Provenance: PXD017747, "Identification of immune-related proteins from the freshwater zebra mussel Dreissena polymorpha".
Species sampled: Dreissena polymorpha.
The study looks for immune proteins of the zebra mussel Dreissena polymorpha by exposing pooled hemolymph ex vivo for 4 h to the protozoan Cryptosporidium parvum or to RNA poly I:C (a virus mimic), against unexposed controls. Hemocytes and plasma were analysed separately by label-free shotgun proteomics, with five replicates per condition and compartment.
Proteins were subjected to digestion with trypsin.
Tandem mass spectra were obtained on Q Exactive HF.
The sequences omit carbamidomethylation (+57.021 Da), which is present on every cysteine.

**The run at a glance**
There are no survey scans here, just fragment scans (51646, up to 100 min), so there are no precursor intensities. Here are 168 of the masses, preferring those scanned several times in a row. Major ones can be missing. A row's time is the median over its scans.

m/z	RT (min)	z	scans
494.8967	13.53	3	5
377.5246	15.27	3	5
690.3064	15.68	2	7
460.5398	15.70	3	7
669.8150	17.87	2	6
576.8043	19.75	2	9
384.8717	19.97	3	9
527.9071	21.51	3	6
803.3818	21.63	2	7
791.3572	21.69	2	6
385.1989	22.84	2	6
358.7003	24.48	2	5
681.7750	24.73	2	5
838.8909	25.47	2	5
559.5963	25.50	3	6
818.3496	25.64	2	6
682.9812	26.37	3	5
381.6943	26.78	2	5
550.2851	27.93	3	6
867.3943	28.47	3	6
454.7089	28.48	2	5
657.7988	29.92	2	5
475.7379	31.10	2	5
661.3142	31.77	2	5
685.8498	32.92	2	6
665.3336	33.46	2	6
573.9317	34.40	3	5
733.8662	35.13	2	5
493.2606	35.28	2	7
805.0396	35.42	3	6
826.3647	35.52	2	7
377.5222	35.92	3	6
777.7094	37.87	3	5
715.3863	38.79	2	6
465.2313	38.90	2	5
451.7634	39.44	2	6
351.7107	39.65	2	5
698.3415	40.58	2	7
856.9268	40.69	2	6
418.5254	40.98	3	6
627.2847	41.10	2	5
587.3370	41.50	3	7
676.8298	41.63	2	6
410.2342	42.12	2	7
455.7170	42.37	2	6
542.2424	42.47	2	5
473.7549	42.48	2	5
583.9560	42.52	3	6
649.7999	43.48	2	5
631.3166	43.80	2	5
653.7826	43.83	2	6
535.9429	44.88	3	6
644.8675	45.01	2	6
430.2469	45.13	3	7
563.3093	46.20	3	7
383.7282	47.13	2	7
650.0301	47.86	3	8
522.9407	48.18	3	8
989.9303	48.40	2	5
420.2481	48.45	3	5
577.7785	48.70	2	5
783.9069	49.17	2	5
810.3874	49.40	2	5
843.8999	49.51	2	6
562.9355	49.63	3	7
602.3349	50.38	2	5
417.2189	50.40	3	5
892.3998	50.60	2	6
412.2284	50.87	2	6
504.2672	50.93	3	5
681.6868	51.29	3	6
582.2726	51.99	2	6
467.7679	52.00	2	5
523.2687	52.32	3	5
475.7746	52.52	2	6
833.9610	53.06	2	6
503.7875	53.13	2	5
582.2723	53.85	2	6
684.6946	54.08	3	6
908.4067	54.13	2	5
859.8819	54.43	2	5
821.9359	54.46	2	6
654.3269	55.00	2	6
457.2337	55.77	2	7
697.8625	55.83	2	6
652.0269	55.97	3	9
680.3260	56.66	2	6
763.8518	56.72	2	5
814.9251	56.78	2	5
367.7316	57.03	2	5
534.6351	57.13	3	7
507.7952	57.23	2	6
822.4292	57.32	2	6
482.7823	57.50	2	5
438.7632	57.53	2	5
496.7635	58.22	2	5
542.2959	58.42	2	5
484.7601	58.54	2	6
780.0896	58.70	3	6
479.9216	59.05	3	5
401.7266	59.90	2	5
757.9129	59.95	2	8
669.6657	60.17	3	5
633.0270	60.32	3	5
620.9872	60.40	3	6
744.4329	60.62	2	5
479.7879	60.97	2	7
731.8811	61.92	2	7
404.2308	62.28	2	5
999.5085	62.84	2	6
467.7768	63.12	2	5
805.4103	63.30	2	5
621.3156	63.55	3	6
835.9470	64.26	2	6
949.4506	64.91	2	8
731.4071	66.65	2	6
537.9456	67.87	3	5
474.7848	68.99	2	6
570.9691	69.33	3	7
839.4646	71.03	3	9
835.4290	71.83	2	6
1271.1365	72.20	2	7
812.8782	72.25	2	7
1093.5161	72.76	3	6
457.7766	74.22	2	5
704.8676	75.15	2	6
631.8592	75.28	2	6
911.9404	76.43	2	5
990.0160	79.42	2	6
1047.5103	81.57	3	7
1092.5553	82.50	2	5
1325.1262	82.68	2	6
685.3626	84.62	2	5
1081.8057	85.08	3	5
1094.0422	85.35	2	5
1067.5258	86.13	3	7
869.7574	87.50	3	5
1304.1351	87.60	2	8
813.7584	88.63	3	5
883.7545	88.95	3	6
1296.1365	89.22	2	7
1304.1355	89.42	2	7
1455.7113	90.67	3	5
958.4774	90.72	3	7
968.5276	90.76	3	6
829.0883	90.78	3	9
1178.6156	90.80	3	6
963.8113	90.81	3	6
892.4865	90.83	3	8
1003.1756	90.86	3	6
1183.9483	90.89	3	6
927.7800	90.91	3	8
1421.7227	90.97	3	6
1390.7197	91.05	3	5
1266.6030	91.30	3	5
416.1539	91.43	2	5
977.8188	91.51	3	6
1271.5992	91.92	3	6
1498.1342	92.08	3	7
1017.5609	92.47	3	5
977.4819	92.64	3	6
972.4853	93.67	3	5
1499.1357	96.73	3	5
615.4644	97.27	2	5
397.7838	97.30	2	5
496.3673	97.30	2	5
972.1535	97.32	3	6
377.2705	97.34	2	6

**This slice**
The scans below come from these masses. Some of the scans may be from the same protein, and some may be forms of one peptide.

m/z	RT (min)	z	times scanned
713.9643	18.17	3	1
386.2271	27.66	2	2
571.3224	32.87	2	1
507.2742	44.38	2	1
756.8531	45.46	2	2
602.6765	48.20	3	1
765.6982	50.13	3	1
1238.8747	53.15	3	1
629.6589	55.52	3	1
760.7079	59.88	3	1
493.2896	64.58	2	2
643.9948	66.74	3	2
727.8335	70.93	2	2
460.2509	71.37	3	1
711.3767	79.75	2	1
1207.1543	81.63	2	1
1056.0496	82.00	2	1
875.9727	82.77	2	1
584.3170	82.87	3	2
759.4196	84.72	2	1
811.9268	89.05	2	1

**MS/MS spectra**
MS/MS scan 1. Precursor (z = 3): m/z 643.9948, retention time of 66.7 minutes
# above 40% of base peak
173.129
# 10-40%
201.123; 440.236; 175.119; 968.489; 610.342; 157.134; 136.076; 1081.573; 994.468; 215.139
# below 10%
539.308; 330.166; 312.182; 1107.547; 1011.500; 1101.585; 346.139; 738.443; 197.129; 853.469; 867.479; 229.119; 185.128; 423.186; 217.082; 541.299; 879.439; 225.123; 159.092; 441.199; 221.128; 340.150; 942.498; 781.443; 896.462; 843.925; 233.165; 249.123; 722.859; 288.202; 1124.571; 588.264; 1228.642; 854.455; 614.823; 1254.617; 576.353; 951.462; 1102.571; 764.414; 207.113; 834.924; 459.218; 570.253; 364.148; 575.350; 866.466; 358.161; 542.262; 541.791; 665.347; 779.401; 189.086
Best match: not identified

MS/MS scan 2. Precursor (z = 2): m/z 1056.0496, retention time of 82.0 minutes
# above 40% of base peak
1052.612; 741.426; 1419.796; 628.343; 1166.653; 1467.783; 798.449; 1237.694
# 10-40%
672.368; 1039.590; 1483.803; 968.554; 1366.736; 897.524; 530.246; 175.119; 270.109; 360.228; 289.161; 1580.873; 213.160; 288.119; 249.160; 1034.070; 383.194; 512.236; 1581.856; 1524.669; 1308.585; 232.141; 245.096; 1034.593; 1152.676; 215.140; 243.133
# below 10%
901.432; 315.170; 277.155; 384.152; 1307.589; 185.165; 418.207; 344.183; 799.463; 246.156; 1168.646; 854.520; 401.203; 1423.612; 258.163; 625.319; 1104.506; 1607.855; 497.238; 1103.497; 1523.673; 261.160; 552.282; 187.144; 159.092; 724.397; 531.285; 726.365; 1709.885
Best match: DATLELTEANPTLPLLENR via the M+1 peak
Match confidence: 90%
Matched peaks: y1 175.119; y2 289.161; y3 418.207; y4 531.285; y6 741.426; y9 1052.612; y10 1166.653; y11 1237.694; y12 1366.736; y13 1467.783; y14 1580.873; b3 288.119; b4 401.203; b5 530.246; y6-17 724.397; y9-18 1034.593; b3-18 270.109; b4-18 383.194; b5-18 512.236; b6-18 625.319; b7-18 726.365; TL-28 internal 187.144; TL internal 215.140; LE internal 243.133; TLE internal 344.183

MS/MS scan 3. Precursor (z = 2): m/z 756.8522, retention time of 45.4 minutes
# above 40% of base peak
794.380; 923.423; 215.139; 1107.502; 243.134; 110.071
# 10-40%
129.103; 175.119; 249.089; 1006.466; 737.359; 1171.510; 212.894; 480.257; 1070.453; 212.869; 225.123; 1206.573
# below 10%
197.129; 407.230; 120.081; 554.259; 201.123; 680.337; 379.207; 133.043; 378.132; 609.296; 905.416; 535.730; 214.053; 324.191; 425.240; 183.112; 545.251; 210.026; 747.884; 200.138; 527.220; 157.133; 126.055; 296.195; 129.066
Best match: ELVTM[+15.9949]EGGAETGFR
Match confidence: 99%
Matched peaks: y1 175.119; y3 379.207; y4 480.257; y5 609.296; y6 680.337; y7 737.359; y8 794.380; y9 923.423; y10 1070.453; y10^2 535.730; y11 1171.510; b2 243.134; y9-18 905.416; y10-17^2 527.220; y11-64 1107.502; y12-64 1206.573; b2-18 225.123; b3-18 324.191; b4-18 425.240; a2 215.139; GA internal 129.066; VT-18 internal 183.112; VT internal 201.123; TM[+15.9949] internal 249.089; TM[+15.9949]E internal 378.132; immonium F 120.081

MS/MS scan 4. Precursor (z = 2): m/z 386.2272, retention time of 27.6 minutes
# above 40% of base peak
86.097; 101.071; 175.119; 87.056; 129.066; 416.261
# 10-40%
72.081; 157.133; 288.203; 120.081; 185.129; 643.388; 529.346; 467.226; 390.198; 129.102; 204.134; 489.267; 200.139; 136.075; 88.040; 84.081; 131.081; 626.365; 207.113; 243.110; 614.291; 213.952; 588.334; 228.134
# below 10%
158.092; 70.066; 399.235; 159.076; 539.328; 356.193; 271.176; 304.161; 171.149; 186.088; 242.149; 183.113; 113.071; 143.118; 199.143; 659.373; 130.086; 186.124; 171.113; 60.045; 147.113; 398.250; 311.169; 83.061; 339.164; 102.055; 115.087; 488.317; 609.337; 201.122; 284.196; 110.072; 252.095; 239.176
Best match: GANLQIR
Match confidence: 80%
Other possibilities: something unlisted 20%
Matched peaks: y1 175.119; y2 288.203; y3 416.261; y4 529.346; y5 643.388; b2 129.066; b3 243.110; b4 356.193; y1-17 158.092; y2-17 271.176; y3-18 398.250; y3-17 399.235; y5-17 626.365; b4-17 339.164; b5-17 467.226; a2 101.071; AN internal 186.088; NL-28 internal 200.139; NL internal 228.134; LQ internal 242.149; immonium L/I 86.097; immonium N 87.056
Probably mixed in: LAVVGEGK [z=2] - y1 147.113; b2 185.129; y2 204.134; b3 284.196; y4 390.198; y5 489.267; y6 588.334; y7 659.373

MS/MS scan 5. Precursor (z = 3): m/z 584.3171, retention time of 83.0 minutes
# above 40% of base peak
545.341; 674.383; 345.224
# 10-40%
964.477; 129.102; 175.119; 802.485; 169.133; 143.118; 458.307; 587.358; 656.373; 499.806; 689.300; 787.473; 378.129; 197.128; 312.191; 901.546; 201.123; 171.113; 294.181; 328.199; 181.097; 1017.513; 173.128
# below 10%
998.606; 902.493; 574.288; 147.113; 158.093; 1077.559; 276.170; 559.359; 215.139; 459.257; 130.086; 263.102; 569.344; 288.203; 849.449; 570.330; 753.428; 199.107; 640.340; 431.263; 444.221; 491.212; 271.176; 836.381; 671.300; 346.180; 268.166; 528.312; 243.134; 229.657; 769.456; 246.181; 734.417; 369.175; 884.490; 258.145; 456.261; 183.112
Best match: KFPTLFDDLESIGIR
Match confidence: 99%
Matched peaks: y1 175.119; y2 288.203; y3 345.224; y4 458.307; y4^2 229.657; y5 545.341; y6 674.383; y7 787.473; y8 902.493; y9 1017.513; b2 276.170; b5 587.358; b5^2 294.181; b6 734.417; b7 849.449; b8 964.477; b9 1077.559; y1-17 158.093; y2-17 271.176; y3-17 328.199; y5-17 528.312; y6-18 656.373; y7-18 769.456; y8-18 884.490; y10-17^2 574.288; b4-18 456.261; b5-18 569.344; b5-17 570.330; a5 559.359; IG-28 internal 143.118; IG internal 171.113; SI-28 internal 173.128; PT-18 internal 181.097; SI-18 internal 183.112; TL-18 internal 197.128; PT internal 199.107; SI internal 201.123; TL internal 215.139; LE internal 243.134; SIG internal 258.145; FD internal 263.102; PTL internal 312.191; FDD internal 378.129; FPTL internal 459.257; LFDD internal 491.212

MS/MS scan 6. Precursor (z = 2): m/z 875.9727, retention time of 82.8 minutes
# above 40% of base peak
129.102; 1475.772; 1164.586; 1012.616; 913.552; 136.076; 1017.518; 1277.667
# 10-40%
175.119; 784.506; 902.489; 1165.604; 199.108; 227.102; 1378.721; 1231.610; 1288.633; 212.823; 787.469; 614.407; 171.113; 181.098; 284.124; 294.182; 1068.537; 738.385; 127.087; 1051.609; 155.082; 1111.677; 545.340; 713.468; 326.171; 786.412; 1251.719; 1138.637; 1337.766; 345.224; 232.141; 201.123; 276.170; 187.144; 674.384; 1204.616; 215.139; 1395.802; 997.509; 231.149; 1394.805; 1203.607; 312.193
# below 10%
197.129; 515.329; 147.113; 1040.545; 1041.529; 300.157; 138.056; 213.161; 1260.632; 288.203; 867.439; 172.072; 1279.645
The same neutral mass as scan 5, at another charge and at about the same time. Recurring here: scan 5's y1, y2, y3, y5, y6, y7, y8 and y9.
Best match: KFPTLFDDLESIGIR
Match confidence: 99%
Matched peaks: y1 175.119; y2 288.203; y3 345.224; y5 545.340; y6 674.384; y7 787.469; y8 902.489; y9 1017.518; y10 1164.586; y11 1277.667; y12 1378.721; y13 1475.772; y13^2 738.385; b2 276.170; y11-17 1260.632; PTL-18 internal 294.182; PTL internal 312.193

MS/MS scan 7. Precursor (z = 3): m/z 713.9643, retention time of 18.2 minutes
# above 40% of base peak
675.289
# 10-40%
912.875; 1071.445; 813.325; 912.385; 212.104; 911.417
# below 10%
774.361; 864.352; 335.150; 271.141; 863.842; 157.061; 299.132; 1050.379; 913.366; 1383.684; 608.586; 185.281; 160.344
Best match: AASSPTGAECHCHVPNECR
Match confidence: 90%
Matched peaks: y2 335.150; y5 675.289; y6 774.361; y7 911.417; y8 1071.445; y13^2 813.325; y14^2 863.842; y15^2 912.385; b3-18 212.104; b4-18 299.132

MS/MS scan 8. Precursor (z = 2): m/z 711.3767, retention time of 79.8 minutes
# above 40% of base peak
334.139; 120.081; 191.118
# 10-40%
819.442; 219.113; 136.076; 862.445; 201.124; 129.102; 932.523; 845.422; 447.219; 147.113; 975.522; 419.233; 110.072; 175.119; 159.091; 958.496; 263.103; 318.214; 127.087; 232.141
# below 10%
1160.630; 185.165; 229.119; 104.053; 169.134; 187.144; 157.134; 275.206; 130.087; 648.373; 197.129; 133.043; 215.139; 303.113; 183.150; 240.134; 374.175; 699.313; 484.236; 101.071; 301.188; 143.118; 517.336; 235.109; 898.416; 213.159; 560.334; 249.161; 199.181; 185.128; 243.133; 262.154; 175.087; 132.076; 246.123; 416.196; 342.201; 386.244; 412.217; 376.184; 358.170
Best match: none found

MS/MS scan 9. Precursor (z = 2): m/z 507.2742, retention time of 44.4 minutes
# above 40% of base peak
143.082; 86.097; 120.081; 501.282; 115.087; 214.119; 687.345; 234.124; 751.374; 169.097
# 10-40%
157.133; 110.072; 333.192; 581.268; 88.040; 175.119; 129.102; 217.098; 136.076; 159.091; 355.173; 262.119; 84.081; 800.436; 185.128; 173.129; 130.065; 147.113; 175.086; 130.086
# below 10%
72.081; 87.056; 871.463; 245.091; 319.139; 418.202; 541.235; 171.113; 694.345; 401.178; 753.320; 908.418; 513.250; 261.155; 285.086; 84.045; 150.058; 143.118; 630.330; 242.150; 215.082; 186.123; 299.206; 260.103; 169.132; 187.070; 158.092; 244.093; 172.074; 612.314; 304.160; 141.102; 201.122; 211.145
Best match: AAALGEPAWK
Match confidence: 99%
Matched peaks: y1 147.113; y2 333.192; y4 501.282; y5 630.330; y6 687.345; y7 800.436; y8 871.463; b2 143.082; b3 214.119; y1-18 129.102; y1-17 130.086; y5-18 612.314; a2 115.087; a3 186.123; PA-28 internal 141.102; LG-28 internal 143.118; AL-28 internal 157.133; PA internal 169.097; LG internal 171.113; AL internal 185.128; GE internal 187.070; ALG internal 242.150; immonium E-18 84.045; immonium K-17 84.081; immonium L/I 86.097; immonium W 159.091

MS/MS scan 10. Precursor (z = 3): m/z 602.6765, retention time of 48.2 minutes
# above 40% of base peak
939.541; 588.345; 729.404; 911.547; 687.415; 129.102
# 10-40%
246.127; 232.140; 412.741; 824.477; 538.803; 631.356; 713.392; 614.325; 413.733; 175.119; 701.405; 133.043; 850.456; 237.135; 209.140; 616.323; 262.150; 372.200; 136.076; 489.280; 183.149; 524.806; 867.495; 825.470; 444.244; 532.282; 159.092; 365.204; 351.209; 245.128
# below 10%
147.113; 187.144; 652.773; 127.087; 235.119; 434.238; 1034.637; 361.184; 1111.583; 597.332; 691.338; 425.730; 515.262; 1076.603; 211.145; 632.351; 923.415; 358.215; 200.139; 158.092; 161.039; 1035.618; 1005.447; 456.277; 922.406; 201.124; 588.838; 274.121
Best match: TNRPFLPIHVVK[+43.0058]EGR
Match confidence: 90%
Matched peaks: y1 175.119; y2 232.140; y3 361.184; y4 532.282; y5 631.356; y7^2 434.238; b3 372.200; b5 616.323; b6 729.404; b6^2 365.204; b7^2 413.733; b8 939.541; b9 1076.603; b9^2 538.803; b10^2 588.345; y1-17 158.092; y4-17 515.262; y5-17 614.325; y6-17 713.392; y7-17 850.456; y7-17^2 425.730; a6 701.405; a8 911.547; LP-28 internal 183.149; HV-28 internal 209.140; LP internal 211.145; HV internal 237.135; PF internal 245.128; PFL internal 358.215

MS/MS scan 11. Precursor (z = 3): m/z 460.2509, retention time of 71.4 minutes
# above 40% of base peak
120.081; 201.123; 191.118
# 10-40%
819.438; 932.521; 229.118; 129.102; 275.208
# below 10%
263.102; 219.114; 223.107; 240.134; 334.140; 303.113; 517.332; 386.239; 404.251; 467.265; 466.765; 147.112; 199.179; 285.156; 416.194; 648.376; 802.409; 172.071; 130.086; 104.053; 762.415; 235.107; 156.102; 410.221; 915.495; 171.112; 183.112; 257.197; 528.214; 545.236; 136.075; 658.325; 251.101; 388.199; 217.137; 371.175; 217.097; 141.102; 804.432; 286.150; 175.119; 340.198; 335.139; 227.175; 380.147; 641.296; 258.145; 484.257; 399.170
Best match: AFDILGNMLEKK
Match confidence: 99%
Matched peaks: y1 147.112; y2 275.208; y3 404.251; y4 517.332; y5 648.376; y6 762.415; y7 819.438; y7^2 410.221; y8 932.521; y8^2 466.765; b2 219.114; b3 334.140; y1-18 129.102; y1-17 130.086; y2-18 257.197; y3-18 386.239; y7-17 802.409; y8-17 915.495; a2 191.118; LG internal 171.112; GN internal 172.071; IL-28 internal 199.179; DI-28 internal 201.123; IL internal 227.175; DI internal 229.118; FD-28 internal 235.107; EK-18 internal 240.134; EK internal 258.145; FD internal 263.102; LGN internal 285.156; GNM internal 303.113; LGNM internal 416.194; immonium M 104.053; immonium F 120.081; y8^2 13C 467.265

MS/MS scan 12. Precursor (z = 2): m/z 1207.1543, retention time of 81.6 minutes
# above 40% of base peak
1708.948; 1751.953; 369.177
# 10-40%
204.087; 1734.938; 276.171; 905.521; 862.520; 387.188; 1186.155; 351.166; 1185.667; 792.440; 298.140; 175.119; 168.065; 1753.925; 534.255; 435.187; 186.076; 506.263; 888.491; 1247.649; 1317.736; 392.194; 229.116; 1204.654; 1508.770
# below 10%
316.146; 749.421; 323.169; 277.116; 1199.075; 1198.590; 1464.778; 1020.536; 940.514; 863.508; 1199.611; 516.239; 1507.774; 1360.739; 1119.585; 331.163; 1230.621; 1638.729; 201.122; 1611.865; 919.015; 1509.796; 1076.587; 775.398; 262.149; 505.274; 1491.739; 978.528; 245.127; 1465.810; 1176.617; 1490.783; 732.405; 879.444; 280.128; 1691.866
Best match: no peptide assigned

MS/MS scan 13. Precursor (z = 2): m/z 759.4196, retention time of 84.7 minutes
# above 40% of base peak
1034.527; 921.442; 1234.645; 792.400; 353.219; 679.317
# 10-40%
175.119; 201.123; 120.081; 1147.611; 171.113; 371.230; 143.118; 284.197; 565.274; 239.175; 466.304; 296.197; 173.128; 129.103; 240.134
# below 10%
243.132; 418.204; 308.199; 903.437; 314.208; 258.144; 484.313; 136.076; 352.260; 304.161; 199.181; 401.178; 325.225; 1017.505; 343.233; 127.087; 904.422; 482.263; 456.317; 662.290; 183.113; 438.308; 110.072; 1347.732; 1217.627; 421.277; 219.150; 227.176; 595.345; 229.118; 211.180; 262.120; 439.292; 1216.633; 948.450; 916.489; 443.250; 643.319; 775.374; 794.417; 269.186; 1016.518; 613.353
Best match: GLISLLELNFNER
Match confidence: 99%
Matched peaks: y1 175.119; y2 304.161; y3 418.204; y4 565.274; y5 679.317; y6 792.400; y7 921.442; y8 1034.527; y9 1147.611; y10 1234.645; y11 1347.732; b2 171.113; b3 284.197; b4 371.230; b5 484.313; y3-17 401.178; y5-17 662.290; y6-17 775.374; y7-18 903.437; y7-17 904.422; y8-18 1016.518; y8-17 1017.505; y10-18 1216.633; y10-17 1217.627; b4-18 353.219; b5-18 466.304; a2 143.118; a4 343.233; a5 456.317; IS-28 internal 173.128; IS-18 internal 183.113; LI-28 internal 199.181; IS internal 201.123; LI internal 227.176; LE internal 243.132; NF internal 262.120; LIS-18 internal 296.197; LIS internal 314.208; SLLE internal 443.250; immonium F 120.081

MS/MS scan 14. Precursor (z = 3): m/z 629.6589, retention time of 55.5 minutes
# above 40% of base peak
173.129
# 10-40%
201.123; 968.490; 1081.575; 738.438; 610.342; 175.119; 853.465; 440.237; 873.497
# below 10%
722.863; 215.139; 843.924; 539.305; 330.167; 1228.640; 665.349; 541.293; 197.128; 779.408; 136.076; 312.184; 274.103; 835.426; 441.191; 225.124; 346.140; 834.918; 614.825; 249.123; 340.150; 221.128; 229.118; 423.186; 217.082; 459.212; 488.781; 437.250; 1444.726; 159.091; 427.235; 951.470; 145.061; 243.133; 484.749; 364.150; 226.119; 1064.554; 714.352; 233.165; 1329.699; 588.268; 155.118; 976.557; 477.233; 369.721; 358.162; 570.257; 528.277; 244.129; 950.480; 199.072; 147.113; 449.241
Best match: TVELDTFLDDKAVQHR
Match confidence: 99%
Matched peaks: y1 175.119; y3 440.237; y4 539.305; y5 610.342; y6 738.438; y6^2 369.721; y7 853.465; y7^2 427.235; y8 968.490; y8^2 484.749; y9 1081.575; y9^2 541.293; y10 1228.640; y10^2 614.825; y11 1329.699; y11^2 665.349; y12 1444.726; y12^2 722.863; y13^2 779.408; y14^2 843.924; b2 201.123; b3 330.167; y8-18 950.480; y8-17 951.470; y9-17 1064.554; y12-17^2 714.352; y14-18^2 834.918; a2 173.129; DT-18 internal 199.072; EL-28 internal 215.139; DT internal 217.082; TF-28 internal 221.128; EL-18 internal 225.124; VE internal 229.118; EL internal 243.133; DK internal 244.129; TF internal 249.123; ELD-18 internal 340.150; DTF-18 internal 346.140; ELD internal 358.162; DTF internal 364.150; ELDT internal 459.212; LDTF internal 477.233; y14-18^2 13C 835.426

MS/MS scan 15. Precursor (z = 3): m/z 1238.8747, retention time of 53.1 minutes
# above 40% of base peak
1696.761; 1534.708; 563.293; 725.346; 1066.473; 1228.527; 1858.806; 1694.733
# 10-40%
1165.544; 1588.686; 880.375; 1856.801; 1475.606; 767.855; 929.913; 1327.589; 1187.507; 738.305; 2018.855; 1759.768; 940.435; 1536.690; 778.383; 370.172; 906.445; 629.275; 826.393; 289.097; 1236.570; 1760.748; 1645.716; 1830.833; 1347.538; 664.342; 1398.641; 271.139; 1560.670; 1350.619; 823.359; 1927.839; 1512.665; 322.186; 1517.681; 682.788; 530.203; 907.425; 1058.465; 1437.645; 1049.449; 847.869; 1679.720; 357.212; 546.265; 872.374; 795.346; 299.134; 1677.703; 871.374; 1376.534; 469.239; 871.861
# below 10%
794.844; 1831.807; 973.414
Best match: unknown

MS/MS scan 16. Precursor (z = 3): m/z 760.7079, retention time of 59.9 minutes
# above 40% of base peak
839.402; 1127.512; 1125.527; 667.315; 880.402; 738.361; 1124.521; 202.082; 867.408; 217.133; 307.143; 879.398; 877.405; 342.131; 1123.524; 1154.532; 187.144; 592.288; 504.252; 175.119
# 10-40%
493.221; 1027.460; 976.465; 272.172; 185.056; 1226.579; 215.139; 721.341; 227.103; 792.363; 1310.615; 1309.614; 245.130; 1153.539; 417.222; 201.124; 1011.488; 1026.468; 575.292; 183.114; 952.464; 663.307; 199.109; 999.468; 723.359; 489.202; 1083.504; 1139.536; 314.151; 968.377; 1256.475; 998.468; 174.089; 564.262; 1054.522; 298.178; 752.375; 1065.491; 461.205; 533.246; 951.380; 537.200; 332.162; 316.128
Best match: TLIEHGDTMEVTLTAYSGGQR via the M+1 peak
Match confidence: 99%
Matched peaks: y1 175.119; y4 417.222; y5 504.252; y6 667.315; y7 738.361; y8 839.402; b2 215.139; b8 867.408; b9 998.468; b10 1127.512; b10^2 564.262; b11 1226.579; y7-17 721.341; b12-18 1309.614; a2 187.144; SGG internal 202.082; TMEV internal 461.205; b9 13C 999.468; b12-18 13C 1310.615

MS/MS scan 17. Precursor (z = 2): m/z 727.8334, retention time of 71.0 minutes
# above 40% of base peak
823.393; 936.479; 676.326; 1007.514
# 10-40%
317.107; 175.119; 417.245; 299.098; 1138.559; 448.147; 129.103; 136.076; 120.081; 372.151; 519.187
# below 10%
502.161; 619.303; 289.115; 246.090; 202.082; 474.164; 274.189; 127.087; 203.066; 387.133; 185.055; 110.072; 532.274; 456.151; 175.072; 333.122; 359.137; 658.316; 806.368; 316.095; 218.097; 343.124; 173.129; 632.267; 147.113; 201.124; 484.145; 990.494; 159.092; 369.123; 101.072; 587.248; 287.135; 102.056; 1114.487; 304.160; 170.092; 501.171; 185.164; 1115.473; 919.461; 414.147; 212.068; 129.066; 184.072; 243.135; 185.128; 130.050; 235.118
Best match: DSNMALFGSDLER
Match confidence: 99%
Matched peaks: y1 175.119; y2 304.160; y3 417.245; y4 532.274; y5 619.303; y6 676.326; y7 823.393; y8 936.479; y9 1007.514; y10 1138.559; b2 203.066; b3 317.107; b4 448.147; b5 519.187; b6 632.267; y2-17 287.135; y6-18 658.316; y7-17 806.368; y8-17 919.461; y9-17 990.494; b2-18 185.055; b3-18 299.098; b5-18 501.171; b5-17 502.161; a2 175.072; a3 289.115; SN-18 internal 184.072; AL internal 185.128; SN internal 202.082; NM-28 internal 218.097; LE internal 243.135; NM internal 246.090; SNM internal 333.122; immonium E 102.056; immonium F 120.081

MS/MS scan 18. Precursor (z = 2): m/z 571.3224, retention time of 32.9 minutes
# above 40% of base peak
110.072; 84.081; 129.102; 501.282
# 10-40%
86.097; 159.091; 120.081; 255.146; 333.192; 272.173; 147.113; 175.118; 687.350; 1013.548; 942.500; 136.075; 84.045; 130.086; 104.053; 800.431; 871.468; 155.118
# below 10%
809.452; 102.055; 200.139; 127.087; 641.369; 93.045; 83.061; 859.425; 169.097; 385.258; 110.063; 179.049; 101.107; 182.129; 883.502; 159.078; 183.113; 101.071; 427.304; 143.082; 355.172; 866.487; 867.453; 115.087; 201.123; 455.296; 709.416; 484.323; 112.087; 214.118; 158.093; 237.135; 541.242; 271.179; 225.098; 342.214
Relative to scan 9, this peptide measures about 128.10 Da heavier. The peaks in common include that scan's y1, y2, y4, y6, y7 and y8. Moved by the same mass: scan 9's b2 to 271.179 (b3 here), b3 to 342.214 (b4 here).
Best match: KAAALGEPAWK
Match confidence: 99%
Matched peaks: y1 147.113; y2 333.192; y4 501.282; y6 687.350; y7 800.431; y8 871.468; y9 942.500; y10 1013.548; b2 200.139; b3 271.179; b4 342.214; b5 455.296; b7 641.369; b9 809.452; y1-18 129.102; y1-17 130.086; b2-18 182.129; b2-17 183.113; a1 101.107; a5 427.304; AAA internal 214.118; immonium E-18 84.045; immonium K-17 84.081; immonium L/I 86.097; immonium E 102.055; immonium W 159.091

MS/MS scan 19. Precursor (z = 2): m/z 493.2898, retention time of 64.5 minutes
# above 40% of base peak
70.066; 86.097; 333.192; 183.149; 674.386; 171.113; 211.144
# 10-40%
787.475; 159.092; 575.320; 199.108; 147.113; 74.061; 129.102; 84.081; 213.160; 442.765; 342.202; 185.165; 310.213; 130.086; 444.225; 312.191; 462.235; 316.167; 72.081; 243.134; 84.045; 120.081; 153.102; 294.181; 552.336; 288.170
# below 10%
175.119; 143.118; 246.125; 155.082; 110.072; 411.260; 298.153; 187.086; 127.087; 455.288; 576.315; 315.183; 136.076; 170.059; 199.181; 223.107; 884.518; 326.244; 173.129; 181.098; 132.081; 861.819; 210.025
Best match: TPIVLEWK
Match confidence: 99%
Matched peaks: y1 147.113; y2 333.192; y3 462.235; y4 575.320; y5 674.386; y6 787.475; y7 884.518; y7^2 442.765; b2 199.108; b3 312.191; b4 411.260; y1-18 129.102; y1-17 130.086; y2-18 315.183; y2-17 316.167; y3-18 444.225; b2-18 181.098; b3-18 294.181; a1 74.061; a2 171.113; PI-28 internal 183.149; IV-28 internal 185.165; PI internal 211.144; IV internal 213.160; LE internal 243.134; PIV internal 310.213; IVL internal 326.244; VLE internal 342.202; IVLE internal 455.288; PIVLE internal 552.336; immonium P 70.066; immonium V 72.081; immonium E-18 84.045; immonium K-17 84.081; immonium L/I 86.097; immonium W 159.092

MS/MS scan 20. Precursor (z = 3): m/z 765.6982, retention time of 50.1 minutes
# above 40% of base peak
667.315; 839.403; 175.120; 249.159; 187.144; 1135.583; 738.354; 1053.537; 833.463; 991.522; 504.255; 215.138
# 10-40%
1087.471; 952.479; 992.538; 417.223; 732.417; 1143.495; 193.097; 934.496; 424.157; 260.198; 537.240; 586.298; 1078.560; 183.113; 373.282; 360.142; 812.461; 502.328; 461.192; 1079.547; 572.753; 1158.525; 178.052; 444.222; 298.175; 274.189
Best match: TLIEHGDTM[+15.9949]EVTLTAYSGGQR
Match confidence: 90%
Matched peaks: y1 175.120; y4 417.223; y5 504.255; y6 667.315; y7 738.354; y8 839.403; y9 952.479; y10 1053.537; b2 215.138; b10 1143.495; y11-17 1135.583; a2 187.144

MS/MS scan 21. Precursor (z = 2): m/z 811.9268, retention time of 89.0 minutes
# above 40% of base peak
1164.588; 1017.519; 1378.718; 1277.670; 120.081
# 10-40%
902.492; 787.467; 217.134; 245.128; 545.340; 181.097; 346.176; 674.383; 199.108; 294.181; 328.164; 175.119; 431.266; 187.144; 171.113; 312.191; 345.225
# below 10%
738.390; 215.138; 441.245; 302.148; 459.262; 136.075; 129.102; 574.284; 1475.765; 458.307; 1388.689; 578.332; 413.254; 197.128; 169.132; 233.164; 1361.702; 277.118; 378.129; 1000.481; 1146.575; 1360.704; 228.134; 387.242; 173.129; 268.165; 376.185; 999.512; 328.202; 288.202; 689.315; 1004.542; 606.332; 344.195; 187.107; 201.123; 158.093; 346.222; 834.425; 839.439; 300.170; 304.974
Relative to scan 5, the neutral mass is about 128.09 Da lighter. Shared peaks include scan 5's y2, y3, y4, y5, y6, y7, y8 and y9. Shifted by that mass: that scan's b5 to 459.262 (b4 here), b6 to 606.332 (b5 here).
Best match: FPTLFDDLESIGIR
Match confidence: 99%
Matched peaks: y1 175.119; y2 288.202; y3 345.225; y4 458.307; y5 545.340; y6 674.383; y7 787.467; y8 902.492; y9 1017.519; y10 1164.588; y11 1277.670; y12 1378.718; y13 1475.765; y13^2 738.390; b2 245.128; b3 346.176; b4 459.262; b5 606.332; y1-17 158.093; y9-18 999.512; y10-18 1146.575; y10-17^2 574.284; y12-18 1360.704; y12-17 1361.702; b3-18 328.164; b4-18 441.245; a2 217.134; a4 431.266; a5 578.332; IG internal 171.113; SI-28 internal 173.129; PT-18 internal 181.097; TL-28 internal 187.144; TL-18 internal 197.128; PT internal 199.108; SI internal 201.123; TL internal 215.138; PTL-18 internal 294.181; PTL internal 312.191; LFD internal 376.185; FDD internal 378.129; PTLFDD internal 689.315; immonium F 120.081

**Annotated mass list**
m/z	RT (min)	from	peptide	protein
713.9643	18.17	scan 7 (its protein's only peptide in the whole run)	AASSPTGAECHCHVPNECR	Uncharacterized protein (A0A9D4BKA8) (rests on one peptide)
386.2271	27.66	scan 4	GANLQIR (uncertain)	Actin-modulator (A0A9D4MQI3), if the peptide is right
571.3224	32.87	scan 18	KAAALGEPAWK	Actin-modulator (A0A9D4MQI3)
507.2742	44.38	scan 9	AAALGEPAWK	Actin-modulator (A0A9D4MQI3)
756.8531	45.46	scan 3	ELVTM[+15.9949]EGGAETGFR	Actin-modulator (A0A9D4MQI3)
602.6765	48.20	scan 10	TNRPFLPIHVVK[+43.0058]EGR	Actin-modulator (A0A9D4MQI3)
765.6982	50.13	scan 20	TLIEHGDTM[+15.9949]EVTLTAYSGGQR	Uncharacterized protein (A0A9D4HGV9)
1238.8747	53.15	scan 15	unlabelled	-
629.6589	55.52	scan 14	TVELDTFLDDKAVQHR	Actin-modulator (A0A9D4MQI3)
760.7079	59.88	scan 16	TLIEHGDTMEVTLTAYSGGQR via the M+1 peak	Uncharacterized protein (A0A9D4HGV9)
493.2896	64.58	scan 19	TPIVLEWK	a variant or close relative of Uncharacterized protein (A0A9D4HGV9)
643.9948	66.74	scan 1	unlabelled	-
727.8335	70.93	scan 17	DSNMALFGSDLER	Actin-modulator (A0A9D4MQI3)
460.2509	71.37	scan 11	AFDILGNMLEKK	Uncharacterized protein (A0A9D4HGV9)
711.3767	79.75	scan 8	unlabelled	-
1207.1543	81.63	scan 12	unlabelled	-
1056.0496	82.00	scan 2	DATLELTEANPTLPLLENR via the M+1 peak	Uncharacterized protein (A0A9D4HGV9)
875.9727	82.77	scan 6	KFPTLFDDLESIGIR	Uncharacterized protein (A0A9D4HGV9)
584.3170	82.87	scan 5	KFPTLFDDLESIGIR	Uncharacterized protein (A0A9D4HGV9)
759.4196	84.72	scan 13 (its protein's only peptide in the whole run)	GLISLLELNFNER	Uncharacterized protein (A0A9D4BHU8) (rests on one peptide)
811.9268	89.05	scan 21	FPTLFDDLESIGIR	Uncharacterized protein (A0A9D4HGV9)

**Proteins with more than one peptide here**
- Scans 2, 5, 6, 11, 16, 19, 20 and 21: 6 peptides of Uncharacterized protein (DPMN_059662, A0A9D4HGV9) or of its close relatives.
- Scans 3, 9, 10, 14, 17 and 18: 6 peptides of Actin-modulator (DPMN_005511, A0A9D4MQI3). These scans cover residues 76-88, 92-102, 175-190, 206-219 and 402-416 of its 427 residues. Scan 4 may belong here too.